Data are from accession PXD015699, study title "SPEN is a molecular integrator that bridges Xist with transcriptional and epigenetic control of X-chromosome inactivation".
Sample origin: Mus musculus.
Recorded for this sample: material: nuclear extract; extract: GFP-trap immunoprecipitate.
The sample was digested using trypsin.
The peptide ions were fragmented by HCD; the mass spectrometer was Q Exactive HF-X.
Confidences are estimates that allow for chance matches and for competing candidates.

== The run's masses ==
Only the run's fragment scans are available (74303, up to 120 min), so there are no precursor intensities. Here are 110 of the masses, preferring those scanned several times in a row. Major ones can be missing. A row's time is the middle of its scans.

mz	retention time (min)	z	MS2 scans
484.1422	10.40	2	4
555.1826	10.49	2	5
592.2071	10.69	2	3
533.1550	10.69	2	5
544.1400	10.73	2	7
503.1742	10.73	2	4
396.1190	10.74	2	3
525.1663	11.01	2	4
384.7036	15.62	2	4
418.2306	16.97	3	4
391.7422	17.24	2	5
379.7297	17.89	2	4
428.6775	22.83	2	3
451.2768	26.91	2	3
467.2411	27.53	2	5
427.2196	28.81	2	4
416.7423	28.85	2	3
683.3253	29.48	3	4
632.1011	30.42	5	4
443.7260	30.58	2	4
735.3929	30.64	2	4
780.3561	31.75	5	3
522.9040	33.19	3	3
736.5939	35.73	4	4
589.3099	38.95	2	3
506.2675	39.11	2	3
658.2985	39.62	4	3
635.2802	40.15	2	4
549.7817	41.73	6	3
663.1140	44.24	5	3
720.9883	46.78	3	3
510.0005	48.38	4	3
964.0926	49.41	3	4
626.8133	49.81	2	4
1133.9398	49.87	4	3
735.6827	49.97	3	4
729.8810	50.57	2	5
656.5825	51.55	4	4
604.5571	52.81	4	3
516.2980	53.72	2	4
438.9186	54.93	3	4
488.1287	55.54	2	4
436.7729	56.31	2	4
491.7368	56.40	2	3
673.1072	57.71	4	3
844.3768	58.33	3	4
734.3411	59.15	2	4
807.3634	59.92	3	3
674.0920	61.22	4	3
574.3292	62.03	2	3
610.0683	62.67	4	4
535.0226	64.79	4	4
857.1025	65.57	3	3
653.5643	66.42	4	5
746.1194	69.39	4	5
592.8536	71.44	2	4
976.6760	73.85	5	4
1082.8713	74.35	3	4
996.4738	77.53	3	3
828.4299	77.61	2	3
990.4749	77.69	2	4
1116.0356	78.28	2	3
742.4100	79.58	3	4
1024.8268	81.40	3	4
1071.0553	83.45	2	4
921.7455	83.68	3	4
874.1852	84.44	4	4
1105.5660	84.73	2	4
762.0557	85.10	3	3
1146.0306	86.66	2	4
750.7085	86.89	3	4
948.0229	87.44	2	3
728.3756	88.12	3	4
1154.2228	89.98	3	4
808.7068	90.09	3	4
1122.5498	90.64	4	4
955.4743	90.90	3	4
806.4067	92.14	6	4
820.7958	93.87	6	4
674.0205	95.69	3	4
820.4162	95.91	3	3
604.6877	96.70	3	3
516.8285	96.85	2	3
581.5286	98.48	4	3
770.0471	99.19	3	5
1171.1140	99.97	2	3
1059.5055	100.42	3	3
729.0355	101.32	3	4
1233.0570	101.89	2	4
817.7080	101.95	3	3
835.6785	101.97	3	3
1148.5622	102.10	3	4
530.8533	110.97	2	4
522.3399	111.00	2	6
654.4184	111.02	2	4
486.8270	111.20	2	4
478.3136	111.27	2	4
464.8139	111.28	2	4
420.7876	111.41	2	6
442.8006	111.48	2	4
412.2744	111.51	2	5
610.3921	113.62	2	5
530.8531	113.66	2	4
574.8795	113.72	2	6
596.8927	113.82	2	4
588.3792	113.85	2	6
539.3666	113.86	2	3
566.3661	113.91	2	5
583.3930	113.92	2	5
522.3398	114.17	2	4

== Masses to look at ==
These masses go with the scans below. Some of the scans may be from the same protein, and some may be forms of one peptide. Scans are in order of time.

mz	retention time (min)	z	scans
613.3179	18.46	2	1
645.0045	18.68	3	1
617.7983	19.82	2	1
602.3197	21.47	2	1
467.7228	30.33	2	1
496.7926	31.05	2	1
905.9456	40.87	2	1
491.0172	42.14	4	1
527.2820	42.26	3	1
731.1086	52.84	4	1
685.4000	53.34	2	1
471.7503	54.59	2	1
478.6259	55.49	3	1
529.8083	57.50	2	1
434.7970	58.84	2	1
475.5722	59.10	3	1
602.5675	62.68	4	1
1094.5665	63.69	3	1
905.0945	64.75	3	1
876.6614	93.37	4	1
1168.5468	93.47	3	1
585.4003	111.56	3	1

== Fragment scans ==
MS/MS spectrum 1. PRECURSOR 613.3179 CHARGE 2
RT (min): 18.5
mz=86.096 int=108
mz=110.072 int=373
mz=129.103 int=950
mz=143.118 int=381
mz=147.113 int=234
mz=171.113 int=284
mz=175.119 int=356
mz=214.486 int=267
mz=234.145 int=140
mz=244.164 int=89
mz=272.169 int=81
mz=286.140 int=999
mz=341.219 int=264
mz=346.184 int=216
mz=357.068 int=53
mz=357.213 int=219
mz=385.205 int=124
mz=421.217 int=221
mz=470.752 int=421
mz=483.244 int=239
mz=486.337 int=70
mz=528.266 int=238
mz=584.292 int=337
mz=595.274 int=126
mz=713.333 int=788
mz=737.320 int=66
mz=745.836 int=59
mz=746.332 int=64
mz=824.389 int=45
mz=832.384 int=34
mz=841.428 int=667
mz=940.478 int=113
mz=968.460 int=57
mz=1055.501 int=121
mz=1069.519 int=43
Ions assigned: [(175.119, "y1 +R"), (346.184, "y3 +GN"), (483.244, "y4 +H"), (584.292, "y5 +T"), (713.333, "y6 +E"), (841.428, "y7 +K"), (421.217, "y7 2+"), (470.752, "y8 2+ +V"), (528.266, "y9 2+ +D"), (171.113, "b2 +GL"), (286.140, "b3 +D"), (385.205, "b4 +V"), (143.118, "a2"), (357.213, "a4"), (86.096, "immonium L/I"), (110.072, "immonium H")]
Assignment: GLDVKETHGNR (prob. 99%)
Source protein: Replication factor C subunit 1 (Rfc1, P35601)

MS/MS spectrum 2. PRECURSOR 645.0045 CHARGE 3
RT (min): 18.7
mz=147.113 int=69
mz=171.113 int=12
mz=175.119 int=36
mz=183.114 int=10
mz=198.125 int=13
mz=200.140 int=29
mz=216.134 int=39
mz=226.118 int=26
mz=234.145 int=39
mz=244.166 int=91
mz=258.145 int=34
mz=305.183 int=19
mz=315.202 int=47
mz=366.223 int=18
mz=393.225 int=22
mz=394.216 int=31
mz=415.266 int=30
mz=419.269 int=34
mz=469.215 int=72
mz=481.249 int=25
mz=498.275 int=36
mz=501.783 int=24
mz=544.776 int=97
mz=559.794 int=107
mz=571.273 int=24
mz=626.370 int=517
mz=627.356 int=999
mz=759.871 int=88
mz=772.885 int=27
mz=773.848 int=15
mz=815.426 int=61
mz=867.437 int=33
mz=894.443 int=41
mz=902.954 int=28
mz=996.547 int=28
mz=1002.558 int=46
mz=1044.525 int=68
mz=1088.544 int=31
Ions assigned: [(147.113, "y1 +K"), (559.794, "y10 2+"), (759.871, "y14 2+"), (867.437, "y16 2+ +SK"), (902.954, "y17 2+ +A"), (200.140, "b2 +KA"), (415.266, "b4 +SK"), (815.426, "b8"), (772.885, "b15 2+"), (258.145, "y2-H2O"), (894.443, "y17-NH3 2+"), (183.114, "b2-NH3")]
Assignment: KASKPTSDSREVSNGIEK (prob. 90%)
Source protein: Metal-response element-binding transcription factor 2 (Mtf2, Q02395)

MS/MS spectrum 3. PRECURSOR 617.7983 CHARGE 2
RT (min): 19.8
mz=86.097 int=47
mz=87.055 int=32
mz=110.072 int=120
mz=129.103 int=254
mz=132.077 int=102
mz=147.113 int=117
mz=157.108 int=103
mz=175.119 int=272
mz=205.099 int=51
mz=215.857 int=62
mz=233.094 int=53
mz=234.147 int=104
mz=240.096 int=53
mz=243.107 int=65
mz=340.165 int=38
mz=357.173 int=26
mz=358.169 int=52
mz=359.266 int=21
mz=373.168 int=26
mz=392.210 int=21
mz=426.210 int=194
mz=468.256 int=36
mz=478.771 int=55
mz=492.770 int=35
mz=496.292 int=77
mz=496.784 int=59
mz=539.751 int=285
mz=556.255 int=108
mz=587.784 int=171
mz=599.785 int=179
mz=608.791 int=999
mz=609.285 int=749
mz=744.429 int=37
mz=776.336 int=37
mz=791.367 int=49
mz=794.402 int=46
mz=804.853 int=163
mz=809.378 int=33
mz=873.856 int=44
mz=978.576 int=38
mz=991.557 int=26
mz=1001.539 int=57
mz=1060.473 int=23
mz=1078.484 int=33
Ions assigned: [(175.119, "y1 +R"), (809.378, "y6"), (1078.484, "y9 +GPD"), (539.751, "y9 2+"), (426.210, "b4"), (1060.473, "b9"), (157.108, "y1-H2O"), (791.367, "y6-H2O"), (608.791, "p-H2O 2+"), (609.285, "p-NH3 2+")]
Assignment: RGPDEDRFSR (prob. 70%)
Source protein: Eukaryotic translation initiation factor 3 subunit A (Eif3a, P23116), if the peptide is right

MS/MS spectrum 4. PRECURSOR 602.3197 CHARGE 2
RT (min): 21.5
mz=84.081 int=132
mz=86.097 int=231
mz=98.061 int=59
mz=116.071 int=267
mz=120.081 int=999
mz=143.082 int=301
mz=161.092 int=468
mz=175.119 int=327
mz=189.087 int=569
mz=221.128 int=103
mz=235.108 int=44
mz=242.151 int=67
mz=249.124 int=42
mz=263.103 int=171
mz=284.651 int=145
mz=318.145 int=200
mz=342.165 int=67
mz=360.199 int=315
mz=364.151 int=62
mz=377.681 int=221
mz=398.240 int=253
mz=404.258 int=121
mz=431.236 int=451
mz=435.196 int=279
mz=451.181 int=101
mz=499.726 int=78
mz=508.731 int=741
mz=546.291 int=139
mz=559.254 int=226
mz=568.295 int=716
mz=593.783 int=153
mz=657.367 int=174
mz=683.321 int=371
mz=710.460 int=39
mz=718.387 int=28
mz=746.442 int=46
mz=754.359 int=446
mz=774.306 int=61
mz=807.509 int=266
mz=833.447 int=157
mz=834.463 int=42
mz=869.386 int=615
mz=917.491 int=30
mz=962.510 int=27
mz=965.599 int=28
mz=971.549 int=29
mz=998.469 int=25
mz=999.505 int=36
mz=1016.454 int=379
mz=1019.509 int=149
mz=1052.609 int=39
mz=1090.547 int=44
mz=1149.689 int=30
Ions assigned: none
Assignment: no confident match
Seems to contain ions of: STFDADHAGQR, charge 2, m/z 602.77; its peaks: y1 175.119, b2 189.087, y3 360.199, y4 431.236, b4 451.181, y5 568.295, y6 683.321, y7 754.359, b7 774.306, y8 869.386, y9 1016.454

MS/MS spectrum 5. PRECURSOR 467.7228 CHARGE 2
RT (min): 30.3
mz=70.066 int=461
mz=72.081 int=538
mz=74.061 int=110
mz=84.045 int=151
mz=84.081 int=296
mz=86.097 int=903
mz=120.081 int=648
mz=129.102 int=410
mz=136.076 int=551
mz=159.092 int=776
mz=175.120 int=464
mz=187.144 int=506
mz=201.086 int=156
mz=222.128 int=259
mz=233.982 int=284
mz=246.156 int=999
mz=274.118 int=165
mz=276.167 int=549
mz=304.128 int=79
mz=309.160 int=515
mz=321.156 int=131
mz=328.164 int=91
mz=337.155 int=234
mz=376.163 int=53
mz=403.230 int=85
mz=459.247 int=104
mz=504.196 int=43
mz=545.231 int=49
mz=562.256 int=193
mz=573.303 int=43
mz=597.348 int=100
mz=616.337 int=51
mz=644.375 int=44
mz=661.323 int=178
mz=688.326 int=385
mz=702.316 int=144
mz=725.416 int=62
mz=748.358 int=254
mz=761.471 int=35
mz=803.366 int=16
Ions assigned: [(175.120, "y1 +R"), (276.167, "y2 +T"), (562.256, "y5 +NGD"), (661.323, "y6 +V"), (748.358, "y7 +S"), (274.118, "b2 +WS"), (545.231, "y5-NH3"), (72.081, "immonium V"), (74.061, "immonium T"), (159.092, "immonium W")]
Assignment: WSVNGDTR (prob. 99%)
Source protein: Histone-lysine N-methyltransferase, H3 lysine-36 specific (Nsd1, O88491)

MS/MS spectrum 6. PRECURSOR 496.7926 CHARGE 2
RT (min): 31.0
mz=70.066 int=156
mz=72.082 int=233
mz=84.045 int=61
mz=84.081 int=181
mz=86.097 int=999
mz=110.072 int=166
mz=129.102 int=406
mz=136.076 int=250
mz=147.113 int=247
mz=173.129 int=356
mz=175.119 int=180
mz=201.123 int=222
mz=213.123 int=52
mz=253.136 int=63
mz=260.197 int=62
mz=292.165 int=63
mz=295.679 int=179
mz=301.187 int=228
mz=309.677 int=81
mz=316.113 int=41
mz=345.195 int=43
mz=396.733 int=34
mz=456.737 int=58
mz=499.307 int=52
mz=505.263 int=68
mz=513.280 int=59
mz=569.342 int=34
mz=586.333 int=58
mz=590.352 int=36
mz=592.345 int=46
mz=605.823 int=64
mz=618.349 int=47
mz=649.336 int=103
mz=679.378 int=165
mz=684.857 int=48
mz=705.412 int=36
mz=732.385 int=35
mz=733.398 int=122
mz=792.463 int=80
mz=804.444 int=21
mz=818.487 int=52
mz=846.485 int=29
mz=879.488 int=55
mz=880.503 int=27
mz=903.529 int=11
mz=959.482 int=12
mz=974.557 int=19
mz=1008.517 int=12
Ions assigned: [(147.113, "y1 +K"), (301.187, "y3 +PG"), (592.345, "y5 +YK"), (679.378, "y6 +S"), (792.463, "y7 +L"), (396.733, "y7 2+"), (879.488, "y8 +S"), (201.123, "b2 +LS"), (129.102, "y1-H2O"), (173.129, "a2"), (292.165, "int YK"), (70.066, "immonium P"), (84.081, "immonium K-NH3"), (86.097, "immonium L/I"), (136.076, "immonium Y")]
Assignment: LSLSYKPGK (prob. 99%)
Source protein: Replication factor C subunit 1 (Rfc1, P35601)

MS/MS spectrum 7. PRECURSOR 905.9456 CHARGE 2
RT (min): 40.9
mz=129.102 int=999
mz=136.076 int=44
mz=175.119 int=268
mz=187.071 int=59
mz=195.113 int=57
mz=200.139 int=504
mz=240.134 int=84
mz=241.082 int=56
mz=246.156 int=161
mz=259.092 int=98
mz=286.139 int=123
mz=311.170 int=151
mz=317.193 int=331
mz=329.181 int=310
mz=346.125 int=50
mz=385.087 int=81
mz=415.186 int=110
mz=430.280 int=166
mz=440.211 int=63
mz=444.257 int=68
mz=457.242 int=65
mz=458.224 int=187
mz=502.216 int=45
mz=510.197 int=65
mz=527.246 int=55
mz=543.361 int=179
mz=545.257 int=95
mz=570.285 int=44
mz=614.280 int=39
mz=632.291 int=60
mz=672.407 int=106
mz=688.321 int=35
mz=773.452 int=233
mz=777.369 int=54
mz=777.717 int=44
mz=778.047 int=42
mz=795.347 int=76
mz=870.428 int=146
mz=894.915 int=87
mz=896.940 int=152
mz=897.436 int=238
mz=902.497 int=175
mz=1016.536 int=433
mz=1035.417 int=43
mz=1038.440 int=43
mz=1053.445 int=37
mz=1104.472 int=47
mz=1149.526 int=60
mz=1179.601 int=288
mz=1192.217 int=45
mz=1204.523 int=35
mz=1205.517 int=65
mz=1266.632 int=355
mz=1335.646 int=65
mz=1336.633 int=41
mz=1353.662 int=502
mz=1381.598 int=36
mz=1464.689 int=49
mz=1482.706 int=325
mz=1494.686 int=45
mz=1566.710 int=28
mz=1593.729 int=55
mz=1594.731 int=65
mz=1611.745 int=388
Ions assigned: [(175.119, "y1 +R"), (246.156, "y2 +A"), (317.193, "y3 +A"), (430.280, "y4 +L"), (543.361, "y5 +L"), (672.407, "y6 +E"), (773.452, "y7 +T"), (902.497, "y8 +E"), (1016.536, "y9 +N"), (1179.601, "y10 +Y"), (1266.632, "y11 +S"), (1353.662, "y12 +S"), (1482.706, "y13 +E"), (1611.745, "y14 +E"), (870.428, "y15 2+ +K"), (200.139, "b2 +AK"), (329.181, "b3 +E"), (458.224, "b4 +E"), (545.257, "b5 +S"), (632.291, "b6 +S"), (795.347, "b7 +Y"), (1038.440, "b9 +NE"), (1381.598, "b12 +TEL"), (1494.686, "b13 +L"), (1335.646, "y12-H2O"), (1336.633, "y12-NH3"), (1464.689, "y13-H2O"), (1593.729, "y14-H2O"), (1594.731, "y14-NH3"), (311.170, "b3-H2O"), (440.211, "b4-H2O"), (527.246, "b5-H2O"), (614.280, "b6-H2O"), (896.940, "p-H2O 2+"), (897.436, "p-NH3 2+"), (241.082, "int EE-H2O"), (259.092, "int EE"), (346.125, "int EES"), (136.076, "immonium Y")]
Assignment: AKEESSYNETELLAAR (prob. 99%)
Source protein: Replication factor C subunit 1 (Rfc1, P35601)

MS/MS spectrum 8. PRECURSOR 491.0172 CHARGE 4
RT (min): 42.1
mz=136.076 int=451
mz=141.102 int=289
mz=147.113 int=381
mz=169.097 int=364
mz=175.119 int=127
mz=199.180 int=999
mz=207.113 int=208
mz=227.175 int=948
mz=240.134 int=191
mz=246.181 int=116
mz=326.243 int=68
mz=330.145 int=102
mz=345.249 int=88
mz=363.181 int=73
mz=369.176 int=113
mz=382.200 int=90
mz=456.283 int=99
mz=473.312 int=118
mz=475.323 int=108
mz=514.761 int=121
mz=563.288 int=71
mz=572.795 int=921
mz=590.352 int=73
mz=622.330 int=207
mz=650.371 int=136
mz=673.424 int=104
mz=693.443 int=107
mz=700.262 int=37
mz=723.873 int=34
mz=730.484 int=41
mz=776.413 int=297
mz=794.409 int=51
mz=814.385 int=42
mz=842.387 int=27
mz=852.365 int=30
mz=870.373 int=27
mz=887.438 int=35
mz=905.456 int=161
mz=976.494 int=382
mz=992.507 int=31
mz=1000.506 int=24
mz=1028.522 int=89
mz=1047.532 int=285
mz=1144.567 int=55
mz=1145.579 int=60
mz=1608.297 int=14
Ions assigned: [(147.113, "y1 +K"), (246.181, "y2 +V"), (345.249, "y3 +V"), (473.312, "y4 +Q"), (673.424, "y6 +SL"), (814.385, "b7"), (1028.522, "b9 +LT"), (514.761, "b9 2+"), (563.288, "b10 2+ +P"), (456.283, "y4-NH3"), (207.113, "a2"), (136.076, "immonium Y")]
Assignment: AYNKEAHLTPYSLQVVK (prob. 99%)
Source protein: Replication factor C subunit 1 (Rfc1, P35601)
Probable co-eluting peptide: LLVPAAEGEDSLKK, charge 3, m/z 490.61; its peaks: b2 227.175, b3 326.243, y4 475.323, y5 590.352, y7 776.413, y8 905.456, y9 976.494, y10 1047.532

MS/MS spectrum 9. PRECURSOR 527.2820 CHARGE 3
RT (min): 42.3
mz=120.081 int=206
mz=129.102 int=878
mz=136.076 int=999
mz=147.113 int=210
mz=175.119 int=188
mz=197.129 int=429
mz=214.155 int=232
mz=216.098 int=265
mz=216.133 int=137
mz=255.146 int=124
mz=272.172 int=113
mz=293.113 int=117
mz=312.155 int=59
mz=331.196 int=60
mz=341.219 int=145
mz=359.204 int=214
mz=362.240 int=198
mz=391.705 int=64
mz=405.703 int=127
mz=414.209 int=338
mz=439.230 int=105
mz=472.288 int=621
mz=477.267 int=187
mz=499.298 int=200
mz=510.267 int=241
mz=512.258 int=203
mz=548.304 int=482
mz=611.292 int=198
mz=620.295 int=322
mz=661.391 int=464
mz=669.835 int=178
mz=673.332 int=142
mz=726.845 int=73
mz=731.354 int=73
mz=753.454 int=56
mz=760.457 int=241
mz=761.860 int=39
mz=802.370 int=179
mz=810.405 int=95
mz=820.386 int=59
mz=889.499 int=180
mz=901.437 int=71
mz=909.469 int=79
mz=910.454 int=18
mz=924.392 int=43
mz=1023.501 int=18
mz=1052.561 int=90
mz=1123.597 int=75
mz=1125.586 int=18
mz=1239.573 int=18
Ions assigned: [(147.113, "y1 +K"), (362.240, "y3 +SK"), (477.267, "y4 +D"), (548.304, "y5 +A"), (661.391, "y6 +L"), (331.196, "y6 2+"), (760.457, "y7 +V"), (889.499, "y8 +E"), (1052.561, "y9 +Y"), (1123.597, "y10 +A"), (820.386, "b7"), (129.102, "y1-H2O"), (312.155, "b3-NH3"), (439.230, "b4-H2O"), (510.267, "b5-H2O"), (673.332, "b6-H2O"), (802.370, "b7-H2O"), (901.437, "b8-H2O"), (214.155, "a2"), (216.098, "int SQ"), (216.133, "int SK"), (293.113, "int YE"), (136.076, "immonium Y")]
Assignment: QISQAYEVLADSKK (prob. 99%)
Source protein: DnaJ homolog subfamily A member 1 (Dnaja1, P63037)
Probable co-eluting peptide: RPGQSFHVNSEVNSVLSPR, charge 4, m/z 528.27; its peaks: y1 175.119, y2 272.172, y3 359.204, y4 472.288, b7 810.405, b8 909.469

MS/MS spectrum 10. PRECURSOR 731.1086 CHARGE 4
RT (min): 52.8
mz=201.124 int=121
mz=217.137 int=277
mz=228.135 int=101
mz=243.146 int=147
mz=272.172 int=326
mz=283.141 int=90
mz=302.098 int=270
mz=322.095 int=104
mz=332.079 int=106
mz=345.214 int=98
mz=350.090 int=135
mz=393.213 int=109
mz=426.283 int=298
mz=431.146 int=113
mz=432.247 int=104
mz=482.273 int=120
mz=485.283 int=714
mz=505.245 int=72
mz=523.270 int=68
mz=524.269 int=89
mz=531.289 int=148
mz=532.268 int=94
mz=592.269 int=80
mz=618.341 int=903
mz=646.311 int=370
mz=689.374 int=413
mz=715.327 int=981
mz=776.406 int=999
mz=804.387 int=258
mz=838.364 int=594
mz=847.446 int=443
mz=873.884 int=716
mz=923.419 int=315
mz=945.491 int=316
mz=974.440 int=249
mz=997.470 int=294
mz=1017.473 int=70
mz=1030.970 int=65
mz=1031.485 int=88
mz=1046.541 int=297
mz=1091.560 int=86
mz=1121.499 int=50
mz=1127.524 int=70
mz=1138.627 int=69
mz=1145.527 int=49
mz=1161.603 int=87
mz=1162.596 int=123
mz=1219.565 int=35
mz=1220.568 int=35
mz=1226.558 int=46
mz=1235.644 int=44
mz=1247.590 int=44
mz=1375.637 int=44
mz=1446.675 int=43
Ions assigned: none
Assignment: no confident match

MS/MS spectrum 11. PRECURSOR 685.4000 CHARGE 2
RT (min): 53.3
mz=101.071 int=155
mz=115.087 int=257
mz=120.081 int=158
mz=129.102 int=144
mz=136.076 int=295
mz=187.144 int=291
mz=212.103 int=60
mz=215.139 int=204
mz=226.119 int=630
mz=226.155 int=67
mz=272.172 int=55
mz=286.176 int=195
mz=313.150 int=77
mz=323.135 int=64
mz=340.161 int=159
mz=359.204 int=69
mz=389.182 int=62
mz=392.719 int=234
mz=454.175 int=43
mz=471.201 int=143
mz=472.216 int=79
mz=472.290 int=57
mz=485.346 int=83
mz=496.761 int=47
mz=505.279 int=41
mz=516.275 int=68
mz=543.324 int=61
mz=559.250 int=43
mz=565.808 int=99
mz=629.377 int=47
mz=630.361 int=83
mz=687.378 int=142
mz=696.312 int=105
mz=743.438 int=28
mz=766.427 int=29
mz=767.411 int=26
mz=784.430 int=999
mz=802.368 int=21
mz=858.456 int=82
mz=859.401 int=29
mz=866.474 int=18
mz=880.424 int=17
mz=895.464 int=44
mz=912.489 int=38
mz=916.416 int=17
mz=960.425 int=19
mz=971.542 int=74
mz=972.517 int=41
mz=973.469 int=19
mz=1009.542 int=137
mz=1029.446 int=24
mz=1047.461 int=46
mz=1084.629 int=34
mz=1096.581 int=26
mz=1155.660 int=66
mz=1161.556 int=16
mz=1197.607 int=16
Ions assigned: [(485.346, "y4"), (743.438, "y6 +EE"), (858.456, "y7 +D"), (971.542, "y8 +L"), (1084.629, "y9 +L"), (1155.660, "y10 +A"), (215.139, "b2 +TL"), (286.176, "b3 +A"), (129.102, "y1-H2O"), (187.144, "a2")]
Assignment: TLALLDEEPKIK (prob. 99%)
Source protein: Replication factor C subunit 1 (Rfc1, P35601)

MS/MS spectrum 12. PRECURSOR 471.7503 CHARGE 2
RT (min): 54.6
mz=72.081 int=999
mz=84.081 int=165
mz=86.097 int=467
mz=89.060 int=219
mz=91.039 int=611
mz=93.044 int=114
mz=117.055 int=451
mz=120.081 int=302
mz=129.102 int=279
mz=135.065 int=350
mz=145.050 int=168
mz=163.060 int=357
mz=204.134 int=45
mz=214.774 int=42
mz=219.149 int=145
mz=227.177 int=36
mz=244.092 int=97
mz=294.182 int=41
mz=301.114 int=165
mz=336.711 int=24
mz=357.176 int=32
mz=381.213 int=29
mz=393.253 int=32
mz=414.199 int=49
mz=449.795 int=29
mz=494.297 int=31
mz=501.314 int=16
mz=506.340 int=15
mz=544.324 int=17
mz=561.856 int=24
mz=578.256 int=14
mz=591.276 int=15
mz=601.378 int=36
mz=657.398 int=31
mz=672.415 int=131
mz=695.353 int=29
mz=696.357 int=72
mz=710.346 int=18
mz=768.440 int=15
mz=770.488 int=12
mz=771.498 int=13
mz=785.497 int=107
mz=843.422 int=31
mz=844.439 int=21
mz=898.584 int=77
Ions assigned: [(294.182, "y2 +FK"), (381.213, "y3 +S"), (494.297, "y4 +L"), (696.357, "y6 +SD"), (843.422, "y7 +F"), (129.102, "y1-H2O"), (219.149, "a2"), (72.081, "immonium V"), (84.081, "immonium K-NH3"), (86.097, "immonium L/I"), (120.081, "immonium F")]
Assignment: VFSDLSFK (prob. 99%)
Source protein: PRAME like 30 (Pramel30, L7MU96)
Probable co-eluting peptide: VGDQILLAIRGQK, charge 3, m/z 470.95; its peaks: y5 601.378, y6 672.415, y7 785.497, y8 898.584

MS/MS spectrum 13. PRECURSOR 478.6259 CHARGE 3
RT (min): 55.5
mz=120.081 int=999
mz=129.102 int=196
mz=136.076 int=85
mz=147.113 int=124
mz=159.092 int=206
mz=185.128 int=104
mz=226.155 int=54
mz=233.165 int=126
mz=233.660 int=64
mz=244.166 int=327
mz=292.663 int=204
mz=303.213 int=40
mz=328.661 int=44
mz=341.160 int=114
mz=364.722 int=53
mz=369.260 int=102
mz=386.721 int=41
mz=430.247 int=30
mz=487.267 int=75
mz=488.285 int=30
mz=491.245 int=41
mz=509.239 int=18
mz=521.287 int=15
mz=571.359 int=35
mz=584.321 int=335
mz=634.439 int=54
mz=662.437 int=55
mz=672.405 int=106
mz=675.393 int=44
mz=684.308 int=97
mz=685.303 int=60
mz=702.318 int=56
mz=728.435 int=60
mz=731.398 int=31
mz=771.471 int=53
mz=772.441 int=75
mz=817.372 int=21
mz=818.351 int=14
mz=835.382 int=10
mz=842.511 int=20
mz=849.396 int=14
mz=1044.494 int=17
Ions assigned: [(147.113, "y1 +K"), (772.441, "y7"), (386.721, "y7 2+"), (369.260, "b3 +IRV"), (233.660, "b4 2+ +P"), (662.437, "b6 +PV"), (129.102, "y1-H2O"), (634.439, "a6"), (488.285, "int PPVPP"), (120.081, "immonium F")]
Assignment: IRVPPVPPNVAFK (prob. 90%)
Source protein: Metal-response element-binding transcription factor 2 (Mtf2, Q02395)
Probable co-eluting peptide: KWDNGTFPGWPK, charge 3, m/z 478.24; its peaks: y2 244.166, y3 430.247, y4 487.267, y5 584.321, b6 702.318

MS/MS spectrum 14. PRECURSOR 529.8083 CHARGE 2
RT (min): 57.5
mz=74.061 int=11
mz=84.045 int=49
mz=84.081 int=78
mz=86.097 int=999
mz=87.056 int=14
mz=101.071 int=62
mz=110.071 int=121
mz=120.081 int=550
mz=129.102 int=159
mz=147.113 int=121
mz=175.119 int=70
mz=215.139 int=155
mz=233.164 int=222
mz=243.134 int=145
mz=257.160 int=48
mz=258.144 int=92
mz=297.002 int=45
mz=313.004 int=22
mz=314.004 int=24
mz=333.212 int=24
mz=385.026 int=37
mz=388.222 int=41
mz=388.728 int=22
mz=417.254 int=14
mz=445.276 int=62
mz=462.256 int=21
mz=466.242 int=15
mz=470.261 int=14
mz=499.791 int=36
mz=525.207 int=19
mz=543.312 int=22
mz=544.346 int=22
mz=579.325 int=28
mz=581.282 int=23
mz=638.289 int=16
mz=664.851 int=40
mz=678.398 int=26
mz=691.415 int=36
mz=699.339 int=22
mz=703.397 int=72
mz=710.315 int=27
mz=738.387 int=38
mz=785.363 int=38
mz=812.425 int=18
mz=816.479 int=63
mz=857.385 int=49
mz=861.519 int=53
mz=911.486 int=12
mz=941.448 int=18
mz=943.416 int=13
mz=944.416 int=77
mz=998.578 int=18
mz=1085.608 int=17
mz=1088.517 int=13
Ions assigned: [(147.113, "y1 +K"), (333.212, "y3 +VS"), (462.256, "y4 +E"), (703.397, "y7 +GAL"), (816.479, "y8 +I"), (243.134, "b2 +LE"), (129.102, "y1-H2O"), (215.139, "a2"), (84.045, "immonium E-H2O"), (84.081, "immonium K-NH3"), (86.097, "immonium L/I")]
Assignment: LEIGALEVSK (prob. 99%)
Source protein: PRAME like 30 (Pramel30, L7MU96)
Probable co-eluting peptide: LFNESHGIFVGLQK, charge 3, m/z 530.29; its peaks: y4 445.276, y5 544.346, y6 691.415, y8 861.519, y9 998.578, y10 1085.608

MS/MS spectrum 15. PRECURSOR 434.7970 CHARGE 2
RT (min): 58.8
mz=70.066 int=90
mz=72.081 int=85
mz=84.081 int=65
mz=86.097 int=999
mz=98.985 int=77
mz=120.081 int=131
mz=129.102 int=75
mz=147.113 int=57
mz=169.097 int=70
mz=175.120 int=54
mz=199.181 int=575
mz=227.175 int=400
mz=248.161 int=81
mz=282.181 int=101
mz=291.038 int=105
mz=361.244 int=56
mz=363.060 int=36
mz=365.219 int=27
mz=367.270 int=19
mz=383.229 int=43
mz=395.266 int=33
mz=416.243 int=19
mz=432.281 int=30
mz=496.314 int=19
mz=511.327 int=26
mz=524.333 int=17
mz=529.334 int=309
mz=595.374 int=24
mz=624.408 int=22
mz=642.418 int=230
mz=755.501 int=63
Ions assigned: [(147.113, "y1 +K"), (248.161, "y2 +T"), (361.244, "y3 +L"), (432.281, "y4 +A"), (529.334, "y5 +P"), (642.418, "y6 +L"), (755.501, "y7 +L"), (227.175, "b2 +IL"), (129.102, "y1-H2O"), (511.327, "y5-H2O"), (624.408, "y6-H2O"), (199.181, "a2"), (169.097, "int PA"), (282.181, "int LPA"), (383.229, "int PALT"), (395.266, "int LLPA"), (70.066, "immonium P"), (84.081, "immonium K-NH3"), (86.097, "immonium L/I")]
Assignment: ILLPALTK (prob. 99%)
Source protein: PRAME like 30 (Pramel30, L7MU96)

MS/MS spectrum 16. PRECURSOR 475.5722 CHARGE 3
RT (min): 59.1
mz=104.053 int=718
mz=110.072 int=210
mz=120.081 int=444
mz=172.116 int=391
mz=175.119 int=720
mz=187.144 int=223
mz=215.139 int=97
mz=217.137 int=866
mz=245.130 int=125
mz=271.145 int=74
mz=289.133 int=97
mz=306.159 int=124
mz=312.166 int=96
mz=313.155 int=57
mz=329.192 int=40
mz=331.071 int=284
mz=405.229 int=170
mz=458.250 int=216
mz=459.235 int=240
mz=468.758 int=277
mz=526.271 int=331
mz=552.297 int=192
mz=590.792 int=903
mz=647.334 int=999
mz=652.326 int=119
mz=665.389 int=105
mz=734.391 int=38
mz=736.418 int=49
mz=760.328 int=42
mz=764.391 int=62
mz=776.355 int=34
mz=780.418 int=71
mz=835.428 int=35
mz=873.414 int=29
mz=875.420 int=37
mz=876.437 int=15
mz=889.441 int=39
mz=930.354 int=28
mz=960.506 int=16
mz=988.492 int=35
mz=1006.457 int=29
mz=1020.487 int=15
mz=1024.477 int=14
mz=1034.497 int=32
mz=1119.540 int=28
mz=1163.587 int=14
Ions assigned: [(175.119, "y1 +R"), (306.159, "y2 +M"), (405.229, "y3 +V"), (552.297, "y4 +F"), (468.758, "y7 2+ +RDL"), (526.271, "y8 2+ +D"), (590.792, "y9 2+ +E"), (647.334, "y10 2+ +L"), (245.130, "b2 +ML"), (760.328, "b6"), (873.414, "b7 +L"), (1020.487, "b8 +F"), (1119.540, "b9 +V"), (289.133, "y2-NH3"), (217.137, "a2"), (104.053, "immonium M"), (120.081, "immonium F")]
Assignment: MLEDRDLFVMR (prob. 99%)
Source protein: Eukaryotic translation initiation factor 3 subunit A (Eif3a, P23116)

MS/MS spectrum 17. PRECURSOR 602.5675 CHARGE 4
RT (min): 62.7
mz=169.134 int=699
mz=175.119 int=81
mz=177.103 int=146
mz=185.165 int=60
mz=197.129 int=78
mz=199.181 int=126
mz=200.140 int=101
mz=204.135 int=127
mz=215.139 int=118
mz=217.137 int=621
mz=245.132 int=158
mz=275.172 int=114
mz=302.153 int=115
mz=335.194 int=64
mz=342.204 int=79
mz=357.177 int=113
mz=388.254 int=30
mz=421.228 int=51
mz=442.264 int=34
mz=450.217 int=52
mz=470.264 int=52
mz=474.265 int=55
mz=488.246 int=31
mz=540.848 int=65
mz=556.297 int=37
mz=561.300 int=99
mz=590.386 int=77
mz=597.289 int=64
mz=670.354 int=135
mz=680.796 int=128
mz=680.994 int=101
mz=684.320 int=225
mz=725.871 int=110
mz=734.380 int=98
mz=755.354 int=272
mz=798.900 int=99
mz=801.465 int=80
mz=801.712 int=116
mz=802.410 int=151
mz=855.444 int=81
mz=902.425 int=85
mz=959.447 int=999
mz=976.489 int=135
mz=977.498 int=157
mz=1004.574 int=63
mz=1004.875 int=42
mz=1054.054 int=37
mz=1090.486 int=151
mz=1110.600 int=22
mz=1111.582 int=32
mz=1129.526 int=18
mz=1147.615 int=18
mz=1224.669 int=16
Ions assigned: [(561.300, "y4"), (1111.582, "y9"), (556.297, "y9 2+"), (1224.669, "y10 +L"), (670.354, "y11 2+ +D"), (734.380, "y12 2+ +Q"), (798.900, "y13 2+ +E"), (855.444, "y14 2+ +L"), (357.177, "b3 +LEN"), (470.264, "b4 +I"), (802.410, "b14 2+"), (725.871, "y12-NH3 2+"), (215.139, "a2"), (442.264, "a4")]
Assignment: LENIVELEQDLGHLKDEREK (prob. 99%)
Source protein: Nuclear factor erythroid 2-related factor 2 (Nfe2l2, Q60795)
Probable co-eluting peptide: LMGFASFDSTK, charge 2, m/z 602.29; its peaks: b2 245.132, b3 302.153, y3 335.194, y4 450.217, y5 597.289, y6 684.320, y7 755.354, y8 902.425, y9 959.447, y10 1090.486

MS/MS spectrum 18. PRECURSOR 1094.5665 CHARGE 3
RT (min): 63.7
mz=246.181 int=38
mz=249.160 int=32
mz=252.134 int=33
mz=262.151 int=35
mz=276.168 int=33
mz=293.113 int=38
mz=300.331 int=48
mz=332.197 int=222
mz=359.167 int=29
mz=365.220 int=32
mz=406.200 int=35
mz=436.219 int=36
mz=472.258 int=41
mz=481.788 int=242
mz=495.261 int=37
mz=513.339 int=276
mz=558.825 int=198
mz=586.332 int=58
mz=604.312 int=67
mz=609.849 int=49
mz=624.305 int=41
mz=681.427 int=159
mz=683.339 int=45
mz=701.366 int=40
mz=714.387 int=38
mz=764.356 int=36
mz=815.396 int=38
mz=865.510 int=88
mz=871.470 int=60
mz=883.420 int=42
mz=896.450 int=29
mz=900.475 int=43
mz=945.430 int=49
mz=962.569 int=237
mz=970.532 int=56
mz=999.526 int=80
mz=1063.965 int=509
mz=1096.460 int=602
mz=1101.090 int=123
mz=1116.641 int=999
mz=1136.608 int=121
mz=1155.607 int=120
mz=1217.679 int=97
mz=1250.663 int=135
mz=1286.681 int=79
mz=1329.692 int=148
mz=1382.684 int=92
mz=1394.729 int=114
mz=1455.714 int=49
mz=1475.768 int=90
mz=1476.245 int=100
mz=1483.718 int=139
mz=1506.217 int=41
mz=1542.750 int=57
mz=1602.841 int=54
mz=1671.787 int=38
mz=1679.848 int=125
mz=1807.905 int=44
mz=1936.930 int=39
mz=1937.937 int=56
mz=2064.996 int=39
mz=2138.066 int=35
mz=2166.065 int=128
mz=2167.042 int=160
Ions assigned: [(246.181, "y2 +VK"), (513.339, "y5 +PGL"), (681.427, "y7 +PA"), (865.510, "y9 +PS"), (962.569, "y10 +P"), (481.788, "y10 2+"), (1116.641, "y12 +PG"), (558.825, "y12 2+"), (1217.679, "y13 +T"), (1602.841, "y17"), (1250.663, "y26 2+"), (1329.692, "y28 2+ +SA"), (1475.768, "y30 2+ +YE"), (332.197, "b3 +AFL"), (495.261, "b4 +Y"), (624.305, "b5 +E"), (883.420, "b8 +SAT"), (1382.684, "b13"), (1483.718, "b14 +T"), (1679.848, "b16 +PV"), (1807.905, "b18 +GA"), (1936.930, "b19 +E"), (2064.996, "b20 +Q"), (2166.065, "b21 +T"), (764.356, "b7-H2O"), (2138.066, "a21"), (252.134, "int PGP"), (293.113, "int YE"), (406.200, "int LYE"), (436.219, "int PGPPS"), (1937.937, "b19 isotope")]
Assignment: AFLYESATQASGRTPVGAEQTPGPPSPAPGLVK (prob. 99%)
Source protein: Histone-lysine N-methyltransferase, H3 lysine-36 specific (Nsd1, O88491)

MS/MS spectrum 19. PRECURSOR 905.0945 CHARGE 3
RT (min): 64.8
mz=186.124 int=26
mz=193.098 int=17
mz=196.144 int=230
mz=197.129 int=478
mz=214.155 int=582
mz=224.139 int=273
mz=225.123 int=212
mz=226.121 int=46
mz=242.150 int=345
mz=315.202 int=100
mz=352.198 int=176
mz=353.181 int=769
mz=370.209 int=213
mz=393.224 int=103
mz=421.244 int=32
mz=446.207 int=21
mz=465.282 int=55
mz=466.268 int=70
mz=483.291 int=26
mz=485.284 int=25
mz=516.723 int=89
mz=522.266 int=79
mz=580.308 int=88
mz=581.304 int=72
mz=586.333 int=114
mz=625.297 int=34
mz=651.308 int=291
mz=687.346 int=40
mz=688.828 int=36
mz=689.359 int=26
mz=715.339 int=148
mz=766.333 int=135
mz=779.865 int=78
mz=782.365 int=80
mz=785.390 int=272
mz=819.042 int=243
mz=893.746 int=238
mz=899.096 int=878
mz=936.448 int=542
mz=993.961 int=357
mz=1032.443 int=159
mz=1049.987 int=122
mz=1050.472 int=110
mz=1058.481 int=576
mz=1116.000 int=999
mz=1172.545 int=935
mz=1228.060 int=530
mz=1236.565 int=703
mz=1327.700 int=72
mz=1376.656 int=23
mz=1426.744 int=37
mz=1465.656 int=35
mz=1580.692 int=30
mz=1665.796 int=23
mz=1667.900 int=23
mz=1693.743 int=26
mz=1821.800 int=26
Ions assigned: [(393.224, "y3 +FAR"), (522.266, "y4 +E"), (651.308, "y5 +E"), (766.333, "y6 +D"), (1032.443, "y8 +HE"), (516.723, "y8 2+"), (715.339, "y11 2+ +RQL"), (779.865, "y12 2+ +E"), (936.448, "y15 2+ +AEL"), (993.961, "y16 2+ +D"), (1058.481, "y17 2+ +E"), (1116.000, "y18 2+ +D"), (1172.545, "y19 2+ +L"), (1236.565, "y20 2+ +Q"), (242.150, "b2 +QL"), (370.209, "b3 +Q"), (483.291, "b4 +L"), (1228.060, "y20-NH3 2+"), (224.139, "b2-H2O"), (225.123, "b2-NH3"), (352.198, "b3-H2O"), (353.181, "b3-NH3"), (465.282, "b4-H2O"), (466.268, "b4-NH3"), (580.308, "b5-H2O"), (214.155, "a2"), (899.096, "p-H2O 3+")]
Assignment: QLQLDEDAELERQLHEDEEFAR (prob. 99%)
Source protein: Replication factor C subunit 1 (Rfc1, P35601)

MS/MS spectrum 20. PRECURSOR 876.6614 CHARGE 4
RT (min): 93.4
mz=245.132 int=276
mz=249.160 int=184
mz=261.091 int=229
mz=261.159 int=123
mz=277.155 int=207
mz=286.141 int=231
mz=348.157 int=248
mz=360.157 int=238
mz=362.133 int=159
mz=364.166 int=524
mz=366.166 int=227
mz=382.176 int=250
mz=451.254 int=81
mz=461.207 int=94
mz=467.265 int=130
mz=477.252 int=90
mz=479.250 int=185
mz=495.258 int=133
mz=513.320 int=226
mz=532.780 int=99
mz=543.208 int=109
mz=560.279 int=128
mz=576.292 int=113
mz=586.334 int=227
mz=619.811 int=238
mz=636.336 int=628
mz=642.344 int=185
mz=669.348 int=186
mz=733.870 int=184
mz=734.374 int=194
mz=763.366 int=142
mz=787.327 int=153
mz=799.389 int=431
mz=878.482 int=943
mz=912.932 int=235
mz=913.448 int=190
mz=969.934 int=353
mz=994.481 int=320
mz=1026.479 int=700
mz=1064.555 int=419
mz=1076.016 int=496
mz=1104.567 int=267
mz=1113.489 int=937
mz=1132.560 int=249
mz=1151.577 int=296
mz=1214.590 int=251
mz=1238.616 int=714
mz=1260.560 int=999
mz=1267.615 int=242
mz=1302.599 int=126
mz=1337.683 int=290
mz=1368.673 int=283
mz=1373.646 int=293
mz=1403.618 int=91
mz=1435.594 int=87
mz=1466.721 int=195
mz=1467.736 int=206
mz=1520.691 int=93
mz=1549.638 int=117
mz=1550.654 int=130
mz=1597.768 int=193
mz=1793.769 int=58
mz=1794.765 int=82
Ions assigned: [(636.336, "y6"), (878.482, "y9 +GGK"), (1064.555, "y10 +W"), (532.780, "y10 2+"), (1151.577, "y11 +S"), (576.292, "y11 2+"), (1238.616, "y12 +S"), (619.811, "y12 2+"), (1337.683, "y13 +V"), (669.348, "y13 2+"), (1466.721, "y14 +E"), (733.870, "y14 2+"), (1597.768, "y15 +M"), (799.389, "y15 2+"), (1302.599, "y23 2+"), (245.132, "b2 +LM"), (360.157, "b3 +D"), (461.207, "b4 +T"), (787.327, "b6 +YY"), (1403.618, "b11"), (1793.769, "b14 +FEN"), (543.208, "int DTYY"), (734.374, "y14 2+ isotope"), (1467.736, "y14 isotope"), (1794.765, "b14 isotope")]
Assignment: LMDTYYLMKEDFENIMEVSSWGGKPSAFSK (prob. 99%)
Source protein: Replication factor C subunit 1 (Rfc1, P35601)

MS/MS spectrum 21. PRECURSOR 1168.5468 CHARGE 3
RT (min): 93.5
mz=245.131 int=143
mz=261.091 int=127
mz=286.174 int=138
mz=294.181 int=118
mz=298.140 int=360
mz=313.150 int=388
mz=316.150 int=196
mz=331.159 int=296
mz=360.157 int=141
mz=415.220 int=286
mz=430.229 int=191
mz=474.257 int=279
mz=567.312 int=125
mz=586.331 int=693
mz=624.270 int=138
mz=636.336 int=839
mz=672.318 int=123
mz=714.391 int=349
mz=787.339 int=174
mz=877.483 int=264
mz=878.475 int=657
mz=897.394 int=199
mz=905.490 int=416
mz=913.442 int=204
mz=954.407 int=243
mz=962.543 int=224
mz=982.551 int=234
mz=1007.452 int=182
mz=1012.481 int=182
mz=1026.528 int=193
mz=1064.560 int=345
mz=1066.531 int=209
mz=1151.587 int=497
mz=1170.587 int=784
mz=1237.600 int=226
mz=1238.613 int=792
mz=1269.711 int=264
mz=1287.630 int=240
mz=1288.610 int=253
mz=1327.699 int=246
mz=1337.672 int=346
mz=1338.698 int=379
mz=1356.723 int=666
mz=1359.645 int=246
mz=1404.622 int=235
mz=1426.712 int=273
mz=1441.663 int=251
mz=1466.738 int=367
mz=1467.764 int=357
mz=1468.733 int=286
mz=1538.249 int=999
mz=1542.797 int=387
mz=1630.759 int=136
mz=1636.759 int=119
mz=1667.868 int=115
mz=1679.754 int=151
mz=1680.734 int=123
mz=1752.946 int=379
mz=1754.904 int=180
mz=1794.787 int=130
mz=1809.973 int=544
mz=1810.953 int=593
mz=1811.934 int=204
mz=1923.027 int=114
The same neutral mass as scan 20, in a different charge state and at about the same time. The peaks in common include that scan's b6, y6, y9, y10, y11, y12, y13 and y14.
Ions assigned: [(636.336, "y6"), (878.475, "y9 +GGK"), (1064.560, "y10 +W"), (1151.587, "y11 +S"), (1238.613, "y12 +S"), (1337.672, "y13 +V"), (1466.738, "y14 +E"), (245.131, "b2 +LM"), (360.157, "b3 +D"), (624.270, "b5 +TY"), (787.339, "b6 +Y"), (1288.610, "b10"), (1679.754, "b13 +DFE"), (897.394, "b14 2+ +N"), (298.140, "int EVS-H2O"), (316.150, "int EVS")]
Assignment: LMDTYYLMKEDFENIMEVSSWGGKPSAFSK (prob. 90%)
Source protein: Replication factor C subunit 1 (Rfc1, P35601)

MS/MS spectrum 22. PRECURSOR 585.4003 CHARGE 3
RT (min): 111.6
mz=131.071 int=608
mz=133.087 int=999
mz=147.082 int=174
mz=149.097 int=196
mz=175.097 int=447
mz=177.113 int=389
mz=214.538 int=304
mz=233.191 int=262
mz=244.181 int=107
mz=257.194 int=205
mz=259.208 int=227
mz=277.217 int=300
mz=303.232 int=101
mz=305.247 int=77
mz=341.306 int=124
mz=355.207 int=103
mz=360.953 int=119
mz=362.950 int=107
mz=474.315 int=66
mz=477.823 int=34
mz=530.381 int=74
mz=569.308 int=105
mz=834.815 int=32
Ions assigned: none
Assignment: unassigned

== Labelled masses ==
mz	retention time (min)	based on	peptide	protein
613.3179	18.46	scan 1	GLDVKETHGNR	Rfc1
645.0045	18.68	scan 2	KASKPTSDSREVSNGIEK	Mtf2
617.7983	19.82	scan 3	RGPDEDRFSR (uncertain)	Eif3a, if the peptide is right
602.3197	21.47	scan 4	unlabelled	-
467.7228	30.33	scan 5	WSVNGDTR	Nsd1
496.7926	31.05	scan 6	LSLSYKPGK	Rfc1
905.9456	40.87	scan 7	AKEESSYNETELLAAR	Rfc1
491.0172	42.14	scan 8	AYNKEAHLTPYSLQVVK	Rfc1
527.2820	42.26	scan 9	QISQAYEVLADSKK	Dnaja1
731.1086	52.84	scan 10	unlabelled	-
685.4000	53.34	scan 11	TLALLDEEPKIK	Rfc1
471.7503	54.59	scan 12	VFSDLSFK	Pramel30
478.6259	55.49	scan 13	IRVPPVPPNVAFK	Mtf2
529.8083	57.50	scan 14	LEIGALEVSK	Pramel30
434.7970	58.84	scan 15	ILLPALTK	Pramel30
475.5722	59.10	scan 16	MLEDRDLFVMR	Eif3a
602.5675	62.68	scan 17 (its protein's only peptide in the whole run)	LENIVELEQDLGHLKDEREK	Nfe2l2 (rests on one peptide)
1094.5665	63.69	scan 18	AFLYESATQASGRTPVGAEQTPGPPSPAPGLVK	Nsd1
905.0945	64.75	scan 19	QLQLDEDAELERQLHEDEEFAR	Rfc1
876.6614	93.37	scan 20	LMDTYYLMKEDFENIMEVSSWGGKPSAFSK	Rfc1
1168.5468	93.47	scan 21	LMDTYYLMKEDFENIMEVSSWGGKPSAFSK	Rfc1
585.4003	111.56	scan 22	unlabelled	-

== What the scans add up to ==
- Scans 1, 6, 7, 8, 11, 19, 20 and 21: 7 peptides of Replication factor C subunit 1 (Rfc1, P35601). These scans cover residues 88-96, 205-238, 321-336, 550-560, 1008-1037 and 1049-1065 of its 1131 residues.
- Scans 2 and 13: 2 peptides of Metal-response element-binding transcription factor 2 (Mtf2, Q02395). These scans cover residues 348-360 and 378-395 of its 593 residues.
- Scans 5 and 18: 2 peptides of Histone-lysine N-methyltransferase, H3 lysine-36 specific (Nsd1, O88491). These scans cover residues 1930-1937 and 2444-2476 of its 2588 residues.
- Scans 12, 14 and 15: 3 peptides of PRAME like 30 (Pramel30, L7MU96). These scans cover residues 146-153, 183-192 and 366-373 of its 475 residues.